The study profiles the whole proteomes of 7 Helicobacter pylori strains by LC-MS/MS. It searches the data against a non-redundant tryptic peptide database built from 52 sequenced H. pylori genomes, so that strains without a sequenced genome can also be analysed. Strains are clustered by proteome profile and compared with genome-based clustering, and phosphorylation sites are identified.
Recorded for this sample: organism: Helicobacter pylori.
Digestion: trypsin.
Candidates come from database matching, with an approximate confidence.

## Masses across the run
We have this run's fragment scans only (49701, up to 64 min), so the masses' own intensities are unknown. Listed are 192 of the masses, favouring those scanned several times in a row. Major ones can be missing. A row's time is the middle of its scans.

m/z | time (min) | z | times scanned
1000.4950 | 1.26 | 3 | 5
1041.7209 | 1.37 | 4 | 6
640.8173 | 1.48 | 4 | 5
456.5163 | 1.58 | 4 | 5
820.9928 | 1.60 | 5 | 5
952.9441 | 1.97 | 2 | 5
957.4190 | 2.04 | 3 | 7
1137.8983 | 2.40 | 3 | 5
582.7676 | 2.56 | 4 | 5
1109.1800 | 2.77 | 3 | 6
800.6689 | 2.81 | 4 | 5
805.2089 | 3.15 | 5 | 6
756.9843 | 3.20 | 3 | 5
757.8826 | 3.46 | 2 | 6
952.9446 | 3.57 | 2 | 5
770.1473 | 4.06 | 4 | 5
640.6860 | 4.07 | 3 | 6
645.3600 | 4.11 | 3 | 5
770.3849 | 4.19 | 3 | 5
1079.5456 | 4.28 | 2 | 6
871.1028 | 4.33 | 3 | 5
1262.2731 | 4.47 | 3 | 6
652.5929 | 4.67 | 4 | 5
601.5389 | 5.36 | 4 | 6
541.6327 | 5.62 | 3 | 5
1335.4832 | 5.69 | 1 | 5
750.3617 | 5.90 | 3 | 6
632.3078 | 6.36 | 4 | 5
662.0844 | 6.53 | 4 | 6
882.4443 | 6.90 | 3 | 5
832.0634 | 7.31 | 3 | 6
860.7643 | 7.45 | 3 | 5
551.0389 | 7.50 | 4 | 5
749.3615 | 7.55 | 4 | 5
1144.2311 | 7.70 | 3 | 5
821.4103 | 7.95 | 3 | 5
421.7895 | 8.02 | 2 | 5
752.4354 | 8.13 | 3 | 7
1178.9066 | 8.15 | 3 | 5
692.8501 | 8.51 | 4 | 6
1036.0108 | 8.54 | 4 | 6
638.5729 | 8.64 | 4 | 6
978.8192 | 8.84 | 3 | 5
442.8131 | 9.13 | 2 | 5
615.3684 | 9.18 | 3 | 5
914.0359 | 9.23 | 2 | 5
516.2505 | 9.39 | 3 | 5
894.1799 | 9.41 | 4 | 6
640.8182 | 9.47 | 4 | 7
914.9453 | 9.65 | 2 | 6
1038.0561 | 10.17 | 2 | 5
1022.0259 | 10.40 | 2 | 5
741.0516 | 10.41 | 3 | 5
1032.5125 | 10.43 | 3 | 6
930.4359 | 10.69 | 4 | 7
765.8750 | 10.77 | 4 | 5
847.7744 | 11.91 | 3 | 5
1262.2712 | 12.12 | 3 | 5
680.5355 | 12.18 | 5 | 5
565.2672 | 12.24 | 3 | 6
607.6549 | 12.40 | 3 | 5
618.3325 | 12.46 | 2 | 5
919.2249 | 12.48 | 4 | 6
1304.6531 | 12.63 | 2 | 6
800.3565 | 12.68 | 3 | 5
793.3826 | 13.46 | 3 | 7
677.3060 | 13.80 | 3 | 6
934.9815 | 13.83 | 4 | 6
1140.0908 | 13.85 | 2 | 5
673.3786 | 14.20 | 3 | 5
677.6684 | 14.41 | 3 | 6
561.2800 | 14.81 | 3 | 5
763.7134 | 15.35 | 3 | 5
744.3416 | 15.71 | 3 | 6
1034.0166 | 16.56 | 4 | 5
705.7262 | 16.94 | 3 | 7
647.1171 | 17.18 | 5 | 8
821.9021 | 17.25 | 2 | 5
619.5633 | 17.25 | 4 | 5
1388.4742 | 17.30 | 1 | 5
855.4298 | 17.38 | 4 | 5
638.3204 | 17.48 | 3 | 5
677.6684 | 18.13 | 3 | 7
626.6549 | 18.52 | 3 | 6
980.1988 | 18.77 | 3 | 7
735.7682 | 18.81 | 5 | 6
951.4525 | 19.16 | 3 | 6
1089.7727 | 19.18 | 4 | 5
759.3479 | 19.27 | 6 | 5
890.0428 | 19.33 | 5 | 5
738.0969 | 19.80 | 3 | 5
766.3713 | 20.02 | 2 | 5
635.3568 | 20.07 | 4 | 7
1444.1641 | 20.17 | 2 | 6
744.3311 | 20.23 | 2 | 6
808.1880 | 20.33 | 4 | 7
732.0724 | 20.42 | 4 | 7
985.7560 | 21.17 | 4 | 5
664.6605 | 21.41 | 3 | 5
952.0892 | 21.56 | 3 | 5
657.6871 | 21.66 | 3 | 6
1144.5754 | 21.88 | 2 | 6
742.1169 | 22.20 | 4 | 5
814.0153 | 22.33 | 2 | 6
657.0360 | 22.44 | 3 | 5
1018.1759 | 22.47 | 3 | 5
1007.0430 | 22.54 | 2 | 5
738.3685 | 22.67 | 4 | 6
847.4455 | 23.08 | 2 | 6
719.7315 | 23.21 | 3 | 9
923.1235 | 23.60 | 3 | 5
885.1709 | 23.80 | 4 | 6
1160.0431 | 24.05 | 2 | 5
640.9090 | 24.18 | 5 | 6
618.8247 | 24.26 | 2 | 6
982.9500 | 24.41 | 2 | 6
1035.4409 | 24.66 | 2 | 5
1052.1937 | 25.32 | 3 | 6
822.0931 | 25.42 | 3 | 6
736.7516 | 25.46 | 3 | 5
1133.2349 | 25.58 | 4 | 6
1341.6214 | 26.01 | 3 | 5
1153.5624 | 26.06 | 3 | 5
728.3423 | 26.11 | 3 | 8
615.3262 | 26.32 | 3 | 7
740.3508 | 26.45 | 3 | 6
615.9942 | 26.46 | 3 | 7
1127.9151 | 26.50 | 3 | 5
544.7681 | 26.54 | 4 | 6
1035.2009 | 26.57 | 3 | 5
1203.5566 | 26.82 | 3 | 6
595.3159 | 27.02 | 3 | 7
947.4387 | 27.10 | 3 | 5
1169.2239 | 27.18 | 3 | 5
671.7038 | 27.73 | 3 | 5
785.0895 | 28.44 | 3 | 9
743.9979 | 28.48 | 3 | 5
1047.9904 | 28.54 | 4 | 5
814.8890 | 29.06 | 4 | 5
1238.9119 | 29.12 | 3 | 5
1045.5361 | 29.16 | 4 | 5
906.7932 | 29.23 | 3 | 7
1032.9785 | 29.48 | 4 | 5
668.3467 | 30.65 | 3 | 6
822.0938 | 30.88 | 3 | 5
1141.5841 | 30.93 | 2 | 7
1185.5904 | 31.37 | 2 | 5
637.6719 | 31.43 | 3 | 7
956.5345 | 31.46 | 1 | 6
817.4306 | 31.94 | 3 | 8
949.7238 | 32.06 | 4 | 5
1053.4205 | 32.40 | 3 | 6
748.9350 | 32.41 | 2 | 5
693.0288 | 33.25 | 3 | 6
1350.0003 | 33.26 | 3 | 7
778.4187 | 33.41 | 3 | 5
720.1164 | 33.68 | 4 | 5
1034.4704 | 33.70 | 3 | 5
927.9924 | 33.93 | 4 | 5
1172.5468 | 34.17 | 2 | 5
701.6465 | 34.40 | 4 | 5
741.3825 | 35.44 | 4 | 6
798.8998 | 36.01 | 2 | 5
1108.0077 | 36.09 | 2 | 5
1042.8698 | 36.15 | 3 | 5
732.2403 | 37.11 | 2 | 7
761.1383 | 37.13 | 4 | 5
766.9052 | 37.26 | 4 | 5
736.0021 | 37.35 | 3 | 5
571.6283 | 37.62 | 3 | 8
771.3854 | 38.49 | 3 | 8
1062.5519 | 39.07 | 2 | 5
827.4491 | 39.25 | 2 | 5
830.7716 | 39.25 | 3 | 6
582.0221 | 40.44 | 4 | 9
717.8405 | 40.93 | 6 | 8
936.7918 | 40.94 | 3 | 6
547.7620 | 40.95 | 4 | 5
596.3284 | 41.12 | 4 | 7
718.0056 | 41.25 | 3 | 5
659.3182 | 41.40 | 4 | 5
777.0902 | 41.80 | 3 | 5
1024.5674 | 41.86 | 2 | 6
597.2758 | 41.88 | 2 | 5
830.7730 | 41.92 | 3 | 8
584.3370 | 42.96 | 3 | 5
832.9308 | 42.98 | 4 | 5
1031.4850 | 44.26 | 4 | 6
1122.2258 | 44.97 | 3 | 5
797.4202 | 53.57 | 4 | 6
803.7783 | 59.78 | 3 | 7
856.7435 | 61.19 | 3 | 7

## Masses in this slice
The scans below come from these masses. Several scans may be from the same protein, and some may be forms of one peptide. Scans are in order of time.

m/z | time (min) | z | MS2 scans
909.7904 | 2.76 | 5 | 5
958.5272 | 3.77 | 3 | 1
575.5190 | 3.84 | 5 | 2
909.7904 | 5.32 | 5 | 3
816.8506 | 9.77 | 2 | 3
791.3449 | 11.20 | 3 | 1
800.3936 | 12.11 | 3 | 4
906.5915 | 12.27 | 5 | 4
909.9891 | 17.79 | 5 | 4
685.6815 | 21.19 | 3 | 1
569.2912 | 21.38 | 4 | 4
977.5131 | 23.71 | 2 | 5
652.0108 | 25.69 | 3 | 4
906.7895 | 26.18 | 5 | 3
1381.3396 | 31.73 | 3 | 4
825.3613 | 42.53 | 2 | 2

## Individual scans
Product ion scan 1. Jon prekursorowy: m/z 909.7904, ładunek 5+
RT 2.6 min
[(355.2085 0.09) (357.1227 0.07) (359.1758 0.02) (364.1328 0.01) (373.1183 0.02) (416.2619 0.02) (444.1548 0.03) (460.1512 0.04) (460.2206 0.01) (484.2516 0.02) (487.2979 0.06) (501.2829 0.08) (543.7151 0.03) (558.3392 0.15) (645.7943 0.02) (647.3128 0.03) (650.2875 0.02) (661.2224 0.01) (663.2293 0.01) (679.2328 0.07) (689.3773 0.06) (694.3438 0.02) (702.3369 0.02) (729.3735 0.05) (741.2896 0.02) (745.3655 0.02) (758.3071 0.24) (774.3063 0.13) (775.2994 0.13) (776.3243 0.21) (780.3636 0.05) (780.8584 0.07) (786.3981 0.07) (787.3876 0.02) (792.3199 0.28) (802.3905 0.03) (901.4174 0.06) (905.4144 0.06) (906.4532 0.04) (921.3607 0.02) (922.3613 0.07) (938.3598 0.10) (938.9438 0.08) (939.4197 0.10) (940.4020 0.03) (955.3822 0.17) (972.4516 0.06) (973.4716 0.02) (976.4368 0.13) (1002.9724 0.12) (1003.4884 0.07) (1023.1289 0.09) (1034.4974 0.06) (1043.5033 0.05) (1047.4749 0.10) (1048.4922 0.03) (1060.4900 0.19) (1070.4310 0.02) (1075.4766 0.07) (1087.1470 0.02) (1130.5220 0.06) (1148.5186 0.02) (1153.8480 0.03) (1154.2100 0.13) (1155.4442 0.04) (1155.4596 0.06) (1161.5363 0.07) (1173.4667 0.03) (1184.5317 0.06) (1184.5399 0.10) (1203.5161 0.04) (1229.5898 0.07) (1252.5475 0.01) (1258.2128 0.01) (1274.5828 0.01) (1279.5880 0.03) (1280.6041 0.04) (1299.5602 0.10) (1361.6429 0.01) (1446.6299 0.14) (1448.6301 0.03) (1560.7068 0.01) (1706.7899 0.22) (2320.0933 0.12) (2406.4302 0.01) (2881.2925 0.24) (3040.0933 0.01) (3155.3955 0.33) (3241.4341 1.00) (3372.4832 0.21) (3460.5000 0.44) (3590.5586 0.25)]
Suggested sequence: EM(ox)NSSNLYMSMSSWC(cam)YTHSLDGAGLFLFDHAAEEYEHAK
Confidence: 0.99
Ion assignments:
  3241.4341 y28
  792.3199 b7
  3590.5586 y31
  2881.2925 y25
  1706.7899 y14
  3372.4832 y29
  1060.4900 y19²⁺
  955.3822 b8
  1446.6299 y12
  775.2994 b7-NH3
  976.4368 y8
  774.3063 b7-H2O
  1002.9724 y18²⁺
  2320.0933 y21
  1299.5602 y11
  938.3598 b8-NH3
  1047.4749 y9
  1023.1289 y26³⁺
  355.2085 y3
  938.9438 y16²⁺
  679.2328 b6
  780.8584 y13²⁺ iso1
  1184.5317 y10
  780.3636 y13²⁺
  460.1512 b4-H2O
  1155.4442 b10-H2O
  1153.8480 y30³⁺
  1173.4667 b10
  647.3128 y5
  1279.5880 y23²⁺
  484.2516 y4
  650.2875 y11²⁺
  373.1183 b3-H2O
  661.2224 b6-H2O

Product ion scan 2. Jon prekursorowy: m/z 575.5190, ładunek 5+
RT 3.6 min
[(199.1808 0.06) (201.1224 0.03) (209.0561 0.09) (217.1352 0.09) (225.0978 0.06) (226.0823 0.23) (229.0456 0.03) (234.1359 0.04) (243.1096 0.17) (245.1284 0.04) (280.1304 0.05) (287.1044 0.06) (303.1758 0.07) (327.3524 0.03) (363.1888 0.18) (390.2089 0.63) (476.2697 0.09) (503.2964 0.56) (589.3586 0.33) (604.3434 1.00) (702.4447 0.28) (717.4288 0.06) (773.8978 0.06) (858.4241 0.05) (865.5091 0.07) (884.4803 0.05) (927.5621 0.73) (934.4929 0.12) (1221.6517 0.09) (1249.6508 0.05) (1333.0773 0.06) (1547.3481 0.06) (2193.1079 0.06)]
Suggested sequence: NQIDNLEHVLLASFSHKPIITLSQR
Confidence: 0.90
Ion assignments:
  604.3434 y5
  927.5621 y8
  390.2089 y3
  503.2964 y4
  226.0823 b2-NH3
  243.1096 b2
  476.2697 y12³⁺
  303.1758 y2
  225.0978 b2-H2O
  717.4288 y6
  201.1224 internal LS

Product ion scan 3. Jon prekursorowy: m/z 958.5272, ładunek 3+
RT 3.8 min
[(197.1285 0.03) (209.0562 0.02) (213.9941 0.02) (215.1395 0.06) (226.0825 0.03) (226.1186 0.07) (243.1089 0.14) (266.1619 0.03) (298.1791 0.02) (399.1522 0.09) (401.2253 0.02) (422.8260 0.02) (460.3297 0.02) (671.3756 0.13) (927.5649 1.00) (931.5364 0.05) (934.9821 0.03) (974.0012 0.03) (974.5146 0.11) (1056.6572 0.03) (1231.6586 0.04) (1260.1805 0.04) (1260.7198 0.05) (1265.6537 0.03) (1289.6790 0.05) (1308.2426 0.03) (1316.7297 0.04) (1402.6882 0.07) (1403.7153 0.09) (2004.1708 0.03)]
Suggested sequence: NQIDNLEHVLLASFSHKPIITLSQR
Confidence: 0.60
Ion assignments:
  927.5649 y8
  243.1089 b2
  215.1395 internal IT
  1289.6790 b11
  266.1619 internal HK
  226.0825 b2-NH3
  197.1285 internal IT-H2O
  974.0012 b17²⁺

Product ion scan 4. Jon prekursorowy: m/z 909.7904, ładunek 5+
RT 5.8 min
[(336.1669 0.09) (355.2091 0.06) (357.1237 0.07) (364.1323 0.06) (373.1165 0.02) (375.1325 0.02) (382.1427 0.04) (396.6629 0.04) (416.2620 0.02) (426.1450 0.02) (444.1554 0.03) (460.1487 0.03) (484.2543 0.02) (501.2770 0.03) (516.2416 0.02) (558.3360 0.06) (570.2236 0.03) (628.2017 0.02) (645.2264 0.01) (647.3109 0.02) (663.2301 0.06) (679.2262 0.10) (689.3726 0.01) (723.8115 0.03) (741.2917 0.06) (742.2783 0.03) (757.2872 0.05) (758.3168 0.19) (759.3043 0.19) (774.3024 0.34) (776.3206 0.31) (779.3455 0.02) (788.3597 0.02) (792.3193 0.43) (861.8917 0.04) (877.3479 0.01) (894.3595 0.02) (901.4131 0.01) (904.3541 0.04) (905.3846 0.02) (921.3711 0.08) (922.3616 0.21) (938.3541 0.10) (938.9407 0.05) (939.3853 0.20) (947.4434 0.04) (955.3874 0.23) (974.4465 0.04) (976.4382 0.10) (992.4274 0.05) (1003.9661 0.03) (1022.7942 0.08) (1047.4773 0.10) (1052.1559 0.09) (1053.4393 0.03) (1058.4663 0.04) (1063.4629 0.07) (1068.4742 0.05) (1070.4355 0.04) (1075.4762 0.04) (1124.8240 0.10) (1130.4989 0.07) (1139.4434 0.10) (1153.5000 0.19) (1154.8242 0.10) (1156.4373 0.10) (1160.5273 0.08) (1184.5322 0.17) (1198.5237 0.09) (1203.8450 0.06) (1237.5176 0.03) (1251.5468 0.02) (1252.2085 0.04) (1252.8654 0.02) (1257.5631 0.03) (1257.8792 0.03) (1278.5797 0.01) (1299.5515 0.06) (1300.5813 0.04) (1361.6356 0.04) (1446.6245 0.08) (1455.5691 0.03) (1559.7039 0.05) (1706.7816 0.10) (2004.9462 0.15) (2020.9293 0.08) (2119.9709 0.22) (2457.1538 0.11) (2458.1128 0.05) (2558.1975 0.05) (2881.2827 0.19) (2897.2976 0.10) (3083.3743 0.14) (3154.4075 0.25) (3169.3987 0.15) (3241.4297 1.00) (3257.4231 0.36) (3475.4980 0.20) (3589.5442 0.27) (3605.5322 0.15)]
The same precursor as scan 1, but 3 min later. A modification may sit on another residue here, which would move the fragments between the two sites. Recurring here: that scan's y9, y10, y11, y12, y14, y16²⁺, y25 and y28.
Suggested sequence: EMNSSNLYMSM(ox)SSWC(cam)YTHSLDGAGLFLFDHAAEEYEHAK
Confidence: 0.85
Other possibilities: EMNSSNLYMSMSSWC(cam)YTHSLDGSGLFLFDHAAEEYEHAK [0.15]
Ion assignments (top candidate):
  3241.4297 y28
  776.3206 b7
  3589.5442 y31-NH3
  3154.4075 y27
  2119.9709 y19
  922.3616 b8-NH3
  939.3853 b8
  3475.4980 y30
  2881.2827 y25
  759.3043 b7-NH3
  758.3168 b7-H2O
  1184.5322 y10
  2004.9462 y18
  2457.1538 y22
  1706.7816 y14
  1047.4773 y9
  976.4382 y8
  1139.4434 b10-H2O
  1052.1559 y27³⁺
  921.3711 b8-H2O
  1160.5273 y21²⁺
  1446.6245 y12
  357.1237 b3-H2O
  1299.5515 y11
  364.1323 internal YMS-H2O
  355.2091 y3
  663.2301 b6
  2558.1975 y23
  1559.7039 y13
  938.9407 y16²⁺
  382.1427 internal YMS
  1070.4355 b9
  974.4465 y17²⁺
  444.1554 b4-H2O
  723.8115 y12²⁺
  647.3109 y5
  905.3846 y7
  375.1325 b3
  484.2543 y4
  901.4131 y15-H2O²⁺
  645.2264 b6-H2O

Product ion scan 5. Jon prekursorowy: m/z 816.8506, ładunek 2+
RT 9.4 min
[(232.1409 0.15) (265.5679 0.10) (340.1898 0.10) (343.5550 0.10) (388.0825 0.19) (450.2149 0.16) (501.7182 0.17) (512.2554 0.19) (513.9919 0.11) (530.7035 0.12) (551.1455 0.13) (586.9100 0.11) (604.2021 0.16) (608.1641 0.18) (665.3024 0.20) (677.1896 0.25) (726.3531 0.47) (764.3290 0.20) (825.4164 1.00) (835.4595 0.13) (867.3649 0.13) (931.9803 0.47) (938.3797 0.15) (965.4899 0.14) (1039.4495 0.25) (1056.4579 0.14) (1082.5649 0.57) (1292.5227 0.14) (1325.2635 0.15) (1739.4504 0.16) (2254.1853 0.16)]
Suggested sequence: C(pyrocam)DEYGSIVVDFSMK
Confidence: 0.40
Ion assignments:
  825.4164 y7
  1082.5649 y10
  726.3531 y6
  677.1896 b6-H2O
  512.2554 y4
  388.0825 b3
  608.1641 b5
  551.1455 b4

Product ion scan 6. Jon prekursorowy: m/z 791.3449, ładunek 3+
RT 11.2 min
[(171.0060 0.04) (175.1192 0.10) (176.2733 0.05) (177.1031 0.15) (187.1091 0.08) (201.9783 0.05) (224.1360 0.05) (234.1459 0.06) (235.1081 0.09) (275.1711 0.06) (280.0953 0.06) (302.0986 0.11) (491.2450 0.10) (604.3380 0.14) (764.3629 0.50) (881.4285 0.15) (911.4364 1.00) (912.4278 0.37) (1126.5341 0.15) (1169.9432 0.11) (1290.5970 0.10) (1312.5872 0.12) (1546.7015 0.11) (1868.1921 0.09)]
Suggested sequence: GFM(ox)DFFNSVDADVFC(cam)IQESK
Confidence: 0.90
Ion assignments:
  911.4364 y7
  764.3629 y6
  177.1031 a2
  604.3380 y5
  302.0986 internal DAD
  491.2450 y4
  187.1091 internal SV
  234.1459 y2

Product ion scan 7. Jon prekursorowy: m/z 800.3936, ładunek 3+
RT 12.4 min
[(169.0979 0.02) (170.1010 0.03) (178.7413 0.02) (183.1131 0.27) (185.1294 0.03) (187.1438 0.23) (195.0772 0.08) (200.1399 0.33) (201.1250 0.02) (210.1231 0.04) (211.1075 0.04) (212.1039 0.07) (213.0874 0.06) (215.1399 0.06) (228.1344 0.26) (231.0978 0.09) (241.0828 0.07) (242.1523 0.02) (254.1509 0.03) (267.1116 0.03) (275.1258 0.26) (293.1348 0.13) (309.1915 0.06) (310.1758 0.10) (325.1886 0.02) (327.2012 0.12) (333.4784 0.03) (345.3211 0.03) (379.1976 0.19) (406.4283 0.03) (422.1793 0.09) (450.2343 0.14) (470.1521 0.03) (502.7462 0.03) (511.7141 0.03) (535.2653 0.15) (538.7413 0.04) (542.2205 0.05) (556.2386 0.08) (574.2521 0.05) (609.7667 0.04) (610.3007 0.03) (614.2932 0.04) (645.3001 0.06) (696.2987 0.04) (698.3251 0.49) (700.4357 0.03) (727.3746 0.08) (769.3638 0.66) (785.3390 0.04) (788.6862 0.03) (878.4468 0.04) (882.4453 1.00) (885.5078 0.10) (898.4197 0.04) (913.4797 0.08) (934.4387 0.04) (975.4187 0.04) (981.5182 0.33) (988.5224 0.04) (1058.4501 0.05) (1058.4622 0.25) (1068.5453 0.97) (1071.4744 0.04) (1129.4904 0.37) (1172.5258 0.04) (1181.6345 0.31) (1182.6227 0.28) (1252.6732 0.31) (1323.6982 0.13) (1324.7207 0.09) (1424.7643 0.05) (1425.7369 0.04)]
Suggested sequence: QVVC(cam)AASDGATAALSVISYLEHH
Confidence: 0.90
Ion assignments:
  698.3251 y5
  200.1399 a2
  228.1344 b2
  275.1258 y2-H2O
  535.2653 y4
  293.1348 y2
  327.2012 b3
  310.1758 b3-NH3
  422.1793 y3
  309.1915 b3-H2O
  211.1075 b2-NH3
  210.1231 b2-H2O

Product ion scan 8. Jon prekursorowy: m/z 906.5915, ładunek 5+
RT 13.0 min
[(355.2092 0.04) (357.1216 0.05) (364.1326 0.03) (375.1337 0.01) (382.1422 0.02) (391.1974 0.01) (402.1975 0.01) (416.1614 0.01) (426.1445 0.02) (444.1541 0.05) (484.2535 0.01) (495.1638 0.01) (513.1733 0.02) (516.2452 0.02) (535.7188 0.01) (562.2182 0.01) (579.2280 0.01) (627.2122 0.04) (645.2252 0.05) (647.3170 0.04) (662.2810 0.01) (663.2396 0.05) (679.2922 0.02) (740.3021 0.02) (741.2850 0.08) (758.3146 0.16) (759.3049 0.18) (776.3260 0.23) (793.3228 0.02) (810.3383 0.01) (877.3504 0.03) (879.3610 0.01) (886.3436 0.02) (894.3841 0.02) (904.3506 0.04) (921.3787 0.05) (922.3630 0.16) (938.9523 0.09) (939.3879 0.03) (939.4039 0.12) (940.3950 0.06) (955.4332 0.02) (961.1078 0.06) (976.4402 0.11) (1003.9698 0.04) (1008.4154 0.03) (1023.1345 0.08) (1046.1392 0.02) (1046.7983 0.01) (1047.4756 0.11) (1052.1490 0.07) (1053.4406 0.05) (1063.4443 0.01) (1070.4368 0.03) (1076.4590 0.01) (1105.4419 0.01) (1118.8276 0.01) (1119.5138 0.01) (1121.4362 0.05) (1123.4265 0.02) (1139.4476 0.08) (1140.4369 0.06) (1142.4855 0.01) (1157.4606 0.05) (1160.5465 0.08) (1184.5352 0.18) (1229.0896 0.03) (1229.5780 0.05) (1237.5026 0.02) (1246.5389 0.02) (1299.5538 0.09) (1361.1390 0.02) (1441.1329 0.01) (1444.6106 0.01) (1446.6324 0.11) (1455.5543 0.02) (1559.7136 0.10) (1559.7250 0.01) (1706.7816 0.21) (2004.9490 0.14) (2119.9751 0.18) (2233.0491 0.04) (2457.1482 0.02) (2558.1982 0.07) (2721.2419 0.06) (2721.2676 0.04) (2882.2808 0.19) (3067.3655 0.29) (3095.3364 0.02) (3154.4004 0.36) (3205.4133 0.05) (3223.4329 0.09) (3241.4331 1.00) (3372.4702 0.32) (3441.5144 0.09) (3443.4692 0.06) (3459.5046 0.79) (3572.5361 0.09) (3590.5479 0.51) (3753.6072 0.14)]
Relative to scan 1, this peptide measures about 15.99 Da lighter. Shared peaks include scan 1's y11, y12, y14, y16²⁺, y26³⁺, y28, y29 and y31. Moved by the same mass: scan 1's b6 to 663.2396, b7 to 776.3260, b8 to 939.3879, b10 to 1157.4606.
Suggested sequence: EMNSSNLYMSMSSWC(cam)YTHSLDGAGLFLFDHAAEEYEHAK
Confidence: 0.99
Ion assignments:
  3241.4331 y28
  3459.5046 y30
  3590.5479 y31
  3154.4004 y27
  3372.4702 y29
  3067.3655 y26
  776.3260 b7
  1706.7816 y14
  2119.9751 y19
  1184.5352 y10
  759.3049 b7-NH3
  922.3630 b8-NH3
  758.3146 b7-H2O
  2004.9490 y18
  3753.6072 b33
  1047.4756 y9
  976.4402 y8
  1446.6324 y12
  1559.7136 y13
  3223.4329 y28-H2O
  3572.5361 y31-H2O
  1299.5538 y11
  938.9523 y16²⁺
  3441.5144 y30-H2O
  1139.4476 b10-H2O
  1160.5465 y21²⁺
  1023.1345 y26³⁺
  2558.1982 y23
  1052.1490 y27³⁺
  1140.4369 b10-NH3
  961.1078 y25³⁺
  663.2396 b6
  357.1216 b3-H2O
  444.1541 b4-H2O
  645.2252 b6-H2O
  1157.4606 b10
  921.3787 b8-H2O
  2721.2676 y24
  2233.0491 y20
  355.2092 y3
  647.3170 y5
  364.1326 internal YMS-H2O
  939.3879 b8
  1229.0896 y22²⁺
  1070.4368 b9
  2457.1482 y22
  1361.1390 y24²⁺
  382.1422 internal YMS
  484.2535 y4
  375.1337 b3
  1441.1329 y25²⁺
  391.1974 internal NLY
  402.1975 internal SSNL

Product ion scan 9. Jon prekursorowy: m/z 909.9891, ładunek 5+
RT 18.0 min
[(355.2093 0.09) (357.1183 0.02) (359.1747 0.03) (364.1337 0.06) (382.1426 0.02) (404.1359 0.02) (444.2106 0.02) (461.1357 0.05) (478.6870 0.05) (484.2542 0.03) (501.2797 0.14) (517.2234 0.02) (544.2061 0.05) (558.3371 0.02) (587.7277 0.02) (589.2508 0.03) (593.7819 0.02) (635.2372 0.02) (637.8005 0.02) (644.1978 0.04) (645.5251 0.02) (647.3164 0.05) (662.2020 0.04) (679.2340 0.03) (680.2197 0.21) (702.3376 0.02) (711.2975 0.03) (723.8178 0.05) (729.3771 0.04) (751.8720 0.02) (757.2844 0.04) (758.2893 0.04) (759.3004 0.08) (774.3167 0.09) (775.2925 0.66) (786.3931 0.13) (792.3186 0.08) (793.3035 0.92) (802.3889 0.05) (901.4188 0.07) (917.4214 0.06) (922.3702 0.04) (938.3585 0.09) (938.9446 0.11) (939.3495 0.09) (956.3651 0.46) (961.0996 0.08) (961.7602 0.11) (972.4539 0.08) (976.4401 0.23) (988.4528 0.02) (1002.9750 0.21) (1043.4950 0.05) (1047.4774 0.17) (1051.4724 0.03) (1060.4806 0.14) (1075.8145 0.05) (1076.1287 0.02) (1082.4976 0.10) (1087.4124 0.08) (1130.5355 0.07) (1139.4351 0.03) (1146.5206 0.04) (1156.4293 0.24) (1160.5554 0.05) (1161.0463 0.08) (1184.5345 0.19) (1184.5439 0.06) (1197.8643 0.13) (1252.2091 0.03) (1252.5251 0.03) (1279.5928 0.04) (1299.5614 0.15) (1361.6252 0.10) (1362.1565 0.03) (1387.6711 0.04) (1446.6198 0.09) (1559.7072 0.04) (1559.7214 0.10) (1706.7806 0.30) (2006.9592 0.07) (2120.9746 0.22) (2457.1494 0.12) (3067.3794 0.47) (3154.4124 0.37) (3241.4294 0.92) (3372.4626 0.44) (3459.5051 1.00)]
Relative to scan 1, the neutral mass is about 0.99 Da heavier. Shared peaks include that scan's y12, y14, y16²⁺, y18²⁺, y19²⁺, y23²⁺, y28 and y29. Moved by the same mass: that scan's b6 to 680.2197, b7 to 793.3035, b8 to 956.3651.
Suggested sequence: EM(ox)N(deam)SSNLYMSMSSWC(cam)YTHSLDGAGLFLFDHAAEEYEHAK
Confidence: 0.65
Other possibilities: EM(ox)NSSN(deam)LYMSMSSWC(cam)YTHSLDGAGLFLFDHAAEEYEHAK [0.30]
Ion assignments (top candidate):
  3459.5051 y30
  3241.4294 y28
  793.3035 b7
  775.2925 b7-H2O
  3067.3794 y26
  956.3651 b8
  3372.4626 y29
  3154.4124 y27
  1706.7806 y14
  1156.4293 b10-H2O
  976.4401 y8
  680.2197 b6
  1002.9750 y18²⁺
  1184.5345 y10
  1047.4774 y9
  1299.5614 y11
  1060.4806 y19²⁺
  2457.1494 y22
  938.9446 y16²⁺
  939.3495 b8-NH3
  938.3585 b8-H2O
  1446.6198 y12
  355.2093 y3
  961.0996 y25³⁺
  1087.4124 b9
  901.4188 y15-H2O²⁺
  364.1337 internal YMS-H2O
  1160.5554 y21²⁺
  723.8178 y12²⁺
  647.3164 y5
  461.1357 b4-H2O
  1559.7072 y13
  1279.5928 y23²⁺
  662.2020 b6-H2O
  1051.4724 y19-H2O²⁺
  484.2542 y4
  382.1426 internal YMS

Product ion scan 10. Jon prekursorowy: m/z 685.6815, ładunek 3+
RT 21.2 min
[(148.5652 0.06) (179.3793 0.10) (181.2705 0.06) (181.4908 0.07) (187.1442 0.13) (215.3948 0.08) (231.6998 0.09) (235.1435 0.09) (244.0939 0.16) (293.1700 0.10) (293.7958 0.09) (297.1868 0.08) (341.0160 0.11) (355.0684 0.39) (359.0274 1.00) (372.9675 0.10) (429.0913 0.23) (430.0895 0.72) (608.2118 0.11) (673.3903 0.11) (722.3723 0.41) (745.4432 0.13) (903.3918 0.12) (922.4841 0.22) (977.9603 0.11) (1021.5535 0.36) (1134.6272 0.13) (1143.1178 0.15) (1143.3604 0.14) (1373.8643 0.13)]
Suggested sequence: DQEFISNSIVSLGEFIEK
Confidence: 0.90
Ion assignments:
  722.3723 y6
  1021.5535 y9
  922.4841 y8
  244.0939 b2
  1134.6272 y10
  903.3918 b8-H2O

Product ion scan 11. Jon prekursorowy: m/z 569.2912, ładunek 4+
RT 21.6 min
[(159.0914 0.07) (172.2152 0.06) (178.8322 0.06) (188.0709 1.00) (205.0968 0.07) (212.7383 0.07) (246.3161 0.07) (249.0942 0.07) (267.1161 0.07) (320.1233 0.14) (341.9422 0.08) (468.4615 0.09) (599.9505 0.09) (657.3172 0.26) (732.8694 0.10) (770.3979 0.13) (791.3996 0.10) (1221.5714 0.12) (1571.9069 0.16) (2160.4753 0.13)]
Suggested sequence: ETKPKPSHMPWYVLIFDW
Confidence: 0.60
Ion assignments:
  320.1233 y2
  791.3996 b13²⁺
  732.8694 b12-H2O²⁺
  159.0914 imm. W
  205.0968 y1

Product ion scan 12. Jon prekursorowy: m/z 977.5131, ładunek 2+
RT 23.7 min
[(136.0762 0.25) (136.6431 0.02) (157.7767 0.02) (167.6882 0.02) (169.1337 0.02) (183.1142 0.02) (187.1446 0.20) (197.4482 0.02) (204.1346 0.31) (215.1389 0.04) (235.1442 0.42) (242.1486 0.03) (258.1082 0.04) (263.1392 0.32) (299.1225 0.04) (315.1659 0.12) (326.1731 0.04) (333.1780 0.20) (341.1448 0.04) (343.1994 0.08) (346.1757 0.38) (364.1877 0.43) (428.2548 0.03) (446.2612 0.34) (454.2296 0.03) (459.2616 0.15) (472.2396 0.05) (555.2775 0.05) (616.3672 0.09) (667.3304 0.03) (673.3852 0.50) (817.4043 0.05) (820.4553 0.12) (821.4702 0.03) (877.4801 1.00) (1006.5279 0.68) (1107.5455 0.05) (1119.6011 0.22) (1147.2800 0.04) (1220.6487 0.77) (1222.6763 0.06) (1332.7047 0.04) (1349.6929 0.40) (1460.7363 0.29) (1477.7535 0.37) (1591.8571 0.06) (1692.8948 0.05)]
Suggested sequence: YVTLQETLEGFGGILEGK
Confidence: 0.99
Ion assignments:
  877.4801 y9
  1220.6487 y12
  1006.5279 y10
  673.3852 y7
  364.1877 b3
  235.1442 a2
  1349.6929 y13
  346.1757 b3-H2O
  1477.7535 y14
  446.2612 y4
  263.1392 b2
  204.1346 y2
  1460.7363 y14-NH3
  136.0762 imm. Y
  1119.6011 y11
  187.1446 internal TL-CO
  333.1780 y3
  459.2616 b4-H2O
  315.1659 y3-H2O
  820.4553 y8
  616.3672 y6
  343.1994 internal TLQ
  817.4043 b7-H2O
  472.2396 internal TLQE
  258.1082 internal QE
  215.1389 internal TL
  242.1486 internal LQ
  428.2548 y4-H2O

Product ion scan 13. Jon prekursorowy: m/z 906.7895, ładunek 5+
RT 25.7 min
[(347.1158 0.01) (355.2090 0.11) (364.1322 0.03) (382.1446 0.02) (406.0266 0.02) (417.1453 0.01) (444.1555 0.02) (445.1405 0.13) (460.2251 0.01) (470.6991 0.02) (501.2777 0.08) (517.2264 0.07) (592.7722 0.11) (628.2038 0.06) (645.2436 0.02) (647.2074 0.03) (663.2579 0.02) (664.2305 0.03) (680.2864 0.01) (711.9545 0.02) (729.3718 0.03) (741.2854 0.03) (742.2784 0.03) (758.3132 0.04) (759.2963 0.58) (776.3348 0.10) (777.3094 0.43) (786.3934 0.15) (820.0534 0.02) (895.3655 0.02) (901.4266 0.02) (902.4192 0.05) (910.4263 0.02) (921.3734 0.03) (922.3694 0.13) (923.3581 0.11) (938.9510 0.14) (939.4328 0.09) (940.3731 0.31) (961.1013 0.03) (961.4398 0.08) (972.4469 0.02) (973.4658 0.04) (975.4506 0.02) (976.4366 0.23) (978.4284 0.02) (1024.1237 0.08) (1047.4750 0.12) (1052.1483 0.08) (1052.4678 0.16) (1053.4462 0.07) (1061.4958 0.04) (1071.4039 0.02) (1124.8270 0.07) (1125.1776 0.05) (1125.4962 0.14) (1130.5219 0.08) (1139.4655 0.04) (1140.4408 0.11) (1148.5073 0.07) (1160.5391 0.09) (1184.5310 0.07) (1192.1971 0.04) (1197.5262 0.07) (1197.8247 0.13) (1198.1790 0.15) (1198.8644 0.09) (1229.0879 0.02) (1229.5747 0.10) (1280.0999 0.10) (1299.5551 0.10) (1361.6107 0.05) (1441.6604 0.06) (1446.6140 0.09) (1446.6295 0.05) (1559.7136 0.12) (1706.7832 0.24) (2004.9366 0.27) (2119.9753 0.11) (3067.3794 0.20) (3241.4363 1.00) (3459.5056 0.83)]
Against scan 8, this peptide measures about 0.99 Da heavier. Shared peaks include scan 8's y19, y21²⁺, y22²⁺, y25³⁺, y26, y27³⁺, y28 and y30. Shifted by that mass: that scan's b6 to 664.2305, b7 to 777.3094, b8 to 940.3731, b9 to 1071.4039.
Suggested sequence: EMNSSN(deam)LYMSMSSWC(cam)YTHSLDGAGLFLFDHAAEEYEHAK
Confidence: 0.70
Other possibilities: EMN(deam)SSNLYMSMSSWC(cam)YTHSLDGAGLFLFDHAAEEYEHAK [0.25]
Ion assignments (top candidate):
  3241.4363 y28
  3459.5056 y30
  759.2963 b7-H2O
  777.3094 b7
  940.3731 b8
  2004.9366 y18
  1706.7832 y14
  976.4366 y8
  3067.3794 y26
  938.9510 y16²⁺
  922.3694 b8-H2O
  445.1405 b4-NH3
  1047.4750 y9
  1559.7136 y13
  1140.4408 b10-H2O
  2119.9753 y19
  355.2090 y3
  592.7722 y10²⁺
  923.3581 b8-NH3
  1299.5551 y11
  1160.5391 y21²⁺
  961.4398 y25³⁺ iso1
  1052.1483 y27³⁺
  1124.8270 y29³⁺
  1184.5310 y10
  1197.5262 y31³⁺
  1446.6295 y12
  647.2074 b6-NH3
  364.1322 internal YMS-H2O
  664.2305 b6
  961.1013 y25³⁺
  1229.0879 y22²⁺
  1071.4039 b9
  382.1446 internal YMS
  910.4263 y15²⁺
  901.4266 y15-H2O²⁺
  444.1555 b4-H2O
  347.1158 internal WC(cam)

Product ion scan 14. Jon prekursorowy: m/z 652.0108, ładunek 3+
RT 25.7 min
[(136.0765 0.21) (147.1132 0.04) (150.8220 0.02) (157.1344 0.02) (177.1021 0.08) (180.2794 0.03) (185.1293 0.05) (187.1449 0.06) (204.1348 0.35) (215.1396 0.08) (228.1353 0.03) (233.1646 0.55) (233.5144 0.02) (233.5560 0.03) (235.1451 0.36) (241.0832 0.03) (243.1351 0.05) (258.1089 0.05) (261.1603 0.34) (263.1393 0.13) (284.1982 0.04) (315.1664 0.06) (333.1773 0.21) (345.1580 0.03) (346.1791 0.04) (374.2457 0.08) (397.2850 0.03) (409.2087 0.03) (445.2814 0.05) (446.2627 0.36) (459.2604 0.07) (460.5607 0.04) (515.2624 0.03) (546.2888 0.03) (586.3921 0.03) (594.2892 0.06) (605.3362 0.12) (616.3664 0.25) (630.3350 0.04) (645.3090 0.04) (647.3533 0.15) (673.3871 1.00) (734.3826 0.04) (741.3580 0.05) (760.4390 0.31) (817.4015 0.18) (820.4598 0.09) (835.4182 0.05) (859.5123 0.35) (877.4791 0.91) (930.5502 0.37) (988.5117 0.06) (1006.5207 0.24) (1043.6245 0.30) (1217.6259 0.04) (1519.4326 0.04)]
Same neutral mass as scan 12, at another charge, but 2 min later. Shared peaks include scan 12's y2, y3, y4, y6, y7, y8, y9 and y10.
Suggested sequence: YVTLQETLEGFGGILEGK
Confidence: 0.99
Ion assignments:
  673.3871 y7
  877.4791 y9
  446.2627 y4
  235.1451 a2
  204.1348 y2
  616.3664 y6
  1006.5207 y10
  136.0765 imm. Y
  333.1773 y3
  817.4015 b7-H2O
  263.1393 b2
  605.3362 b5
  820.4598 y8
  215.1396 internal TL
  459.2604 b4-H2O
  315.1664 y3-H2O
  988.5117 y10-H2O
  187.1449 internal TL-CO
  258.1089 internal QE
  243.1351 internal LE
  835.4182 b7
  284.1982 internal GIL
  147.1132 y1
  346.1791 b3-H2O
  228.1353 internal GGI

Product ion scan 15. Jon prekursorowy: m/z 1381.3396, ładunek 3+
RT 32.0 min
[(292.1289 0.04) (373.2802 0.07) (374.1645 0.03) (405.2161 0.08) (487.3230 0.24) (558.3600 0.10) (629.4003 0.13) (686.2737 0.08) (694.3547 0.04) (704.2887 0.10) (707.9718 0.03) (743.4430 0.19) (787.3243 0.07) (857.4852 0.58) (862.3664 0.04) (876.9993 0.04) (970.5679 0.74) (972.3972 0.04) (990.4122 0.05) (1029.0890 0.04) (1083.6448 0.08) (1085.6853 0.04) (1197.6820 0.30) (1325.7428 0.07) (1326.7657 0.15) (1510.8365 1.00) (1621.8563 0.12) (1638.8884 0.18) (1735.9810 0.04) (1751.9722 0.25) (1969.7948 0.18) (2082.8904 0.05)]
Suggested sequence: no reliable match

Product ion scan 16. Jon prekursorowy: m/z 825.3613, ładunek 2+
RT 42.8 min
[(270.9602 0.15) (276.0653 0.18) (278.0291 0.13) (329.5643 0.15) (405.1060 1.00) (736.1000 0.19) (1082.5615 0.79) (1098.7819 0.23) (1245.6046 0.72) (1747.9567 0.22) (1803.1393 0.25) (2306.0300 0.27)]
Suggested sequence: C(cam)DEYGSIVVDFSMK
Confidence: 0.60
Ion assignments:
  405.1060 b3
  1082.5615 y10
  1245.6046 y11
  276.0653 b2

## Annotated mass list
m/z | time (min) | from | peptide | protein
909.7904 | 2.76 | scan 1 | EM(ox)NSSNLYMSMSSWC(cam)YTHSLDGAGLFLFDHAAEEYEHAK | ftnA
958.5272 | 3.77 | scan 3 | NQIDNLEHVLLASFSHKPIITLSQR (uncertain) | bioA, if the peptide is right
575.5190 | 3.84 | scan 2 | NQIDNLEHVLLASFSHKPIITLSQR | bioA
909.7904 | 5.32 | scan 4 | EMNSSNLYMSM(ox)SSWC(cam)YTHSLDGAGLFLFDHAAEEYEHAK | ftnA
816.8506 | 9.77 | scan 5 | C(pyrocam)DEYGSIVVDFSMK (only a guess) | trxB, if the peptide is right
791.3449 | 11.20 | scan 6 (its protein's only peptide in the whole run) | GFM(ox)DFFNSVDADVFC(cam)IQESK | Exodeoxyribonuclease III (A0AB36S204) (rests on one peptide)
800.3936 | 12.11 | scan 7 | QVVC(cam)AASDGATAALSVISYLEHH | trxB
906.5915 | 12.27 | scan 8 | EMNSSNLYMSMSSWC(cam)YTHSLDGAGLFLFDHAAEEYEHAK | ftnA
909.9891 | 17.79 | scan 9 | EM(ox)N(deam)SSNLYMSMSSWC(cam)YTHSLDGAGLFLFDHAAEEYEHAK (site uncertain) | ftnA
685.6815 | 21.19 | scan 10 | DQEFISNSIVSLGEFIEK | bamD
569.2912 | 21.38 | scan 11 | ETKPKPSHMPWYVLIFDW (uncertain) | bamD, if the peptide is right
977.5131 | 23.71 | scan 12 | YVTLQETLEGFGGILEGK | atpD
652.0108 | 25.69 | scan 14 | YVTLQETLEGFGGILEGK | atpD
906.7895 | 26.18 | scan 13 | EMNSSN(deam)LYMSMSSWC(cam)YTHSLDGAGLFLFDHAAEEYEHAK (site uncertain) | ftnA
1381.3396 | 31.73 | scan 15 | unknown | -
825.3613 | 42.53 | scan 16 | C(cam)DEYGSIVVDFSMK (uncertain) | trxB, if the peptide is right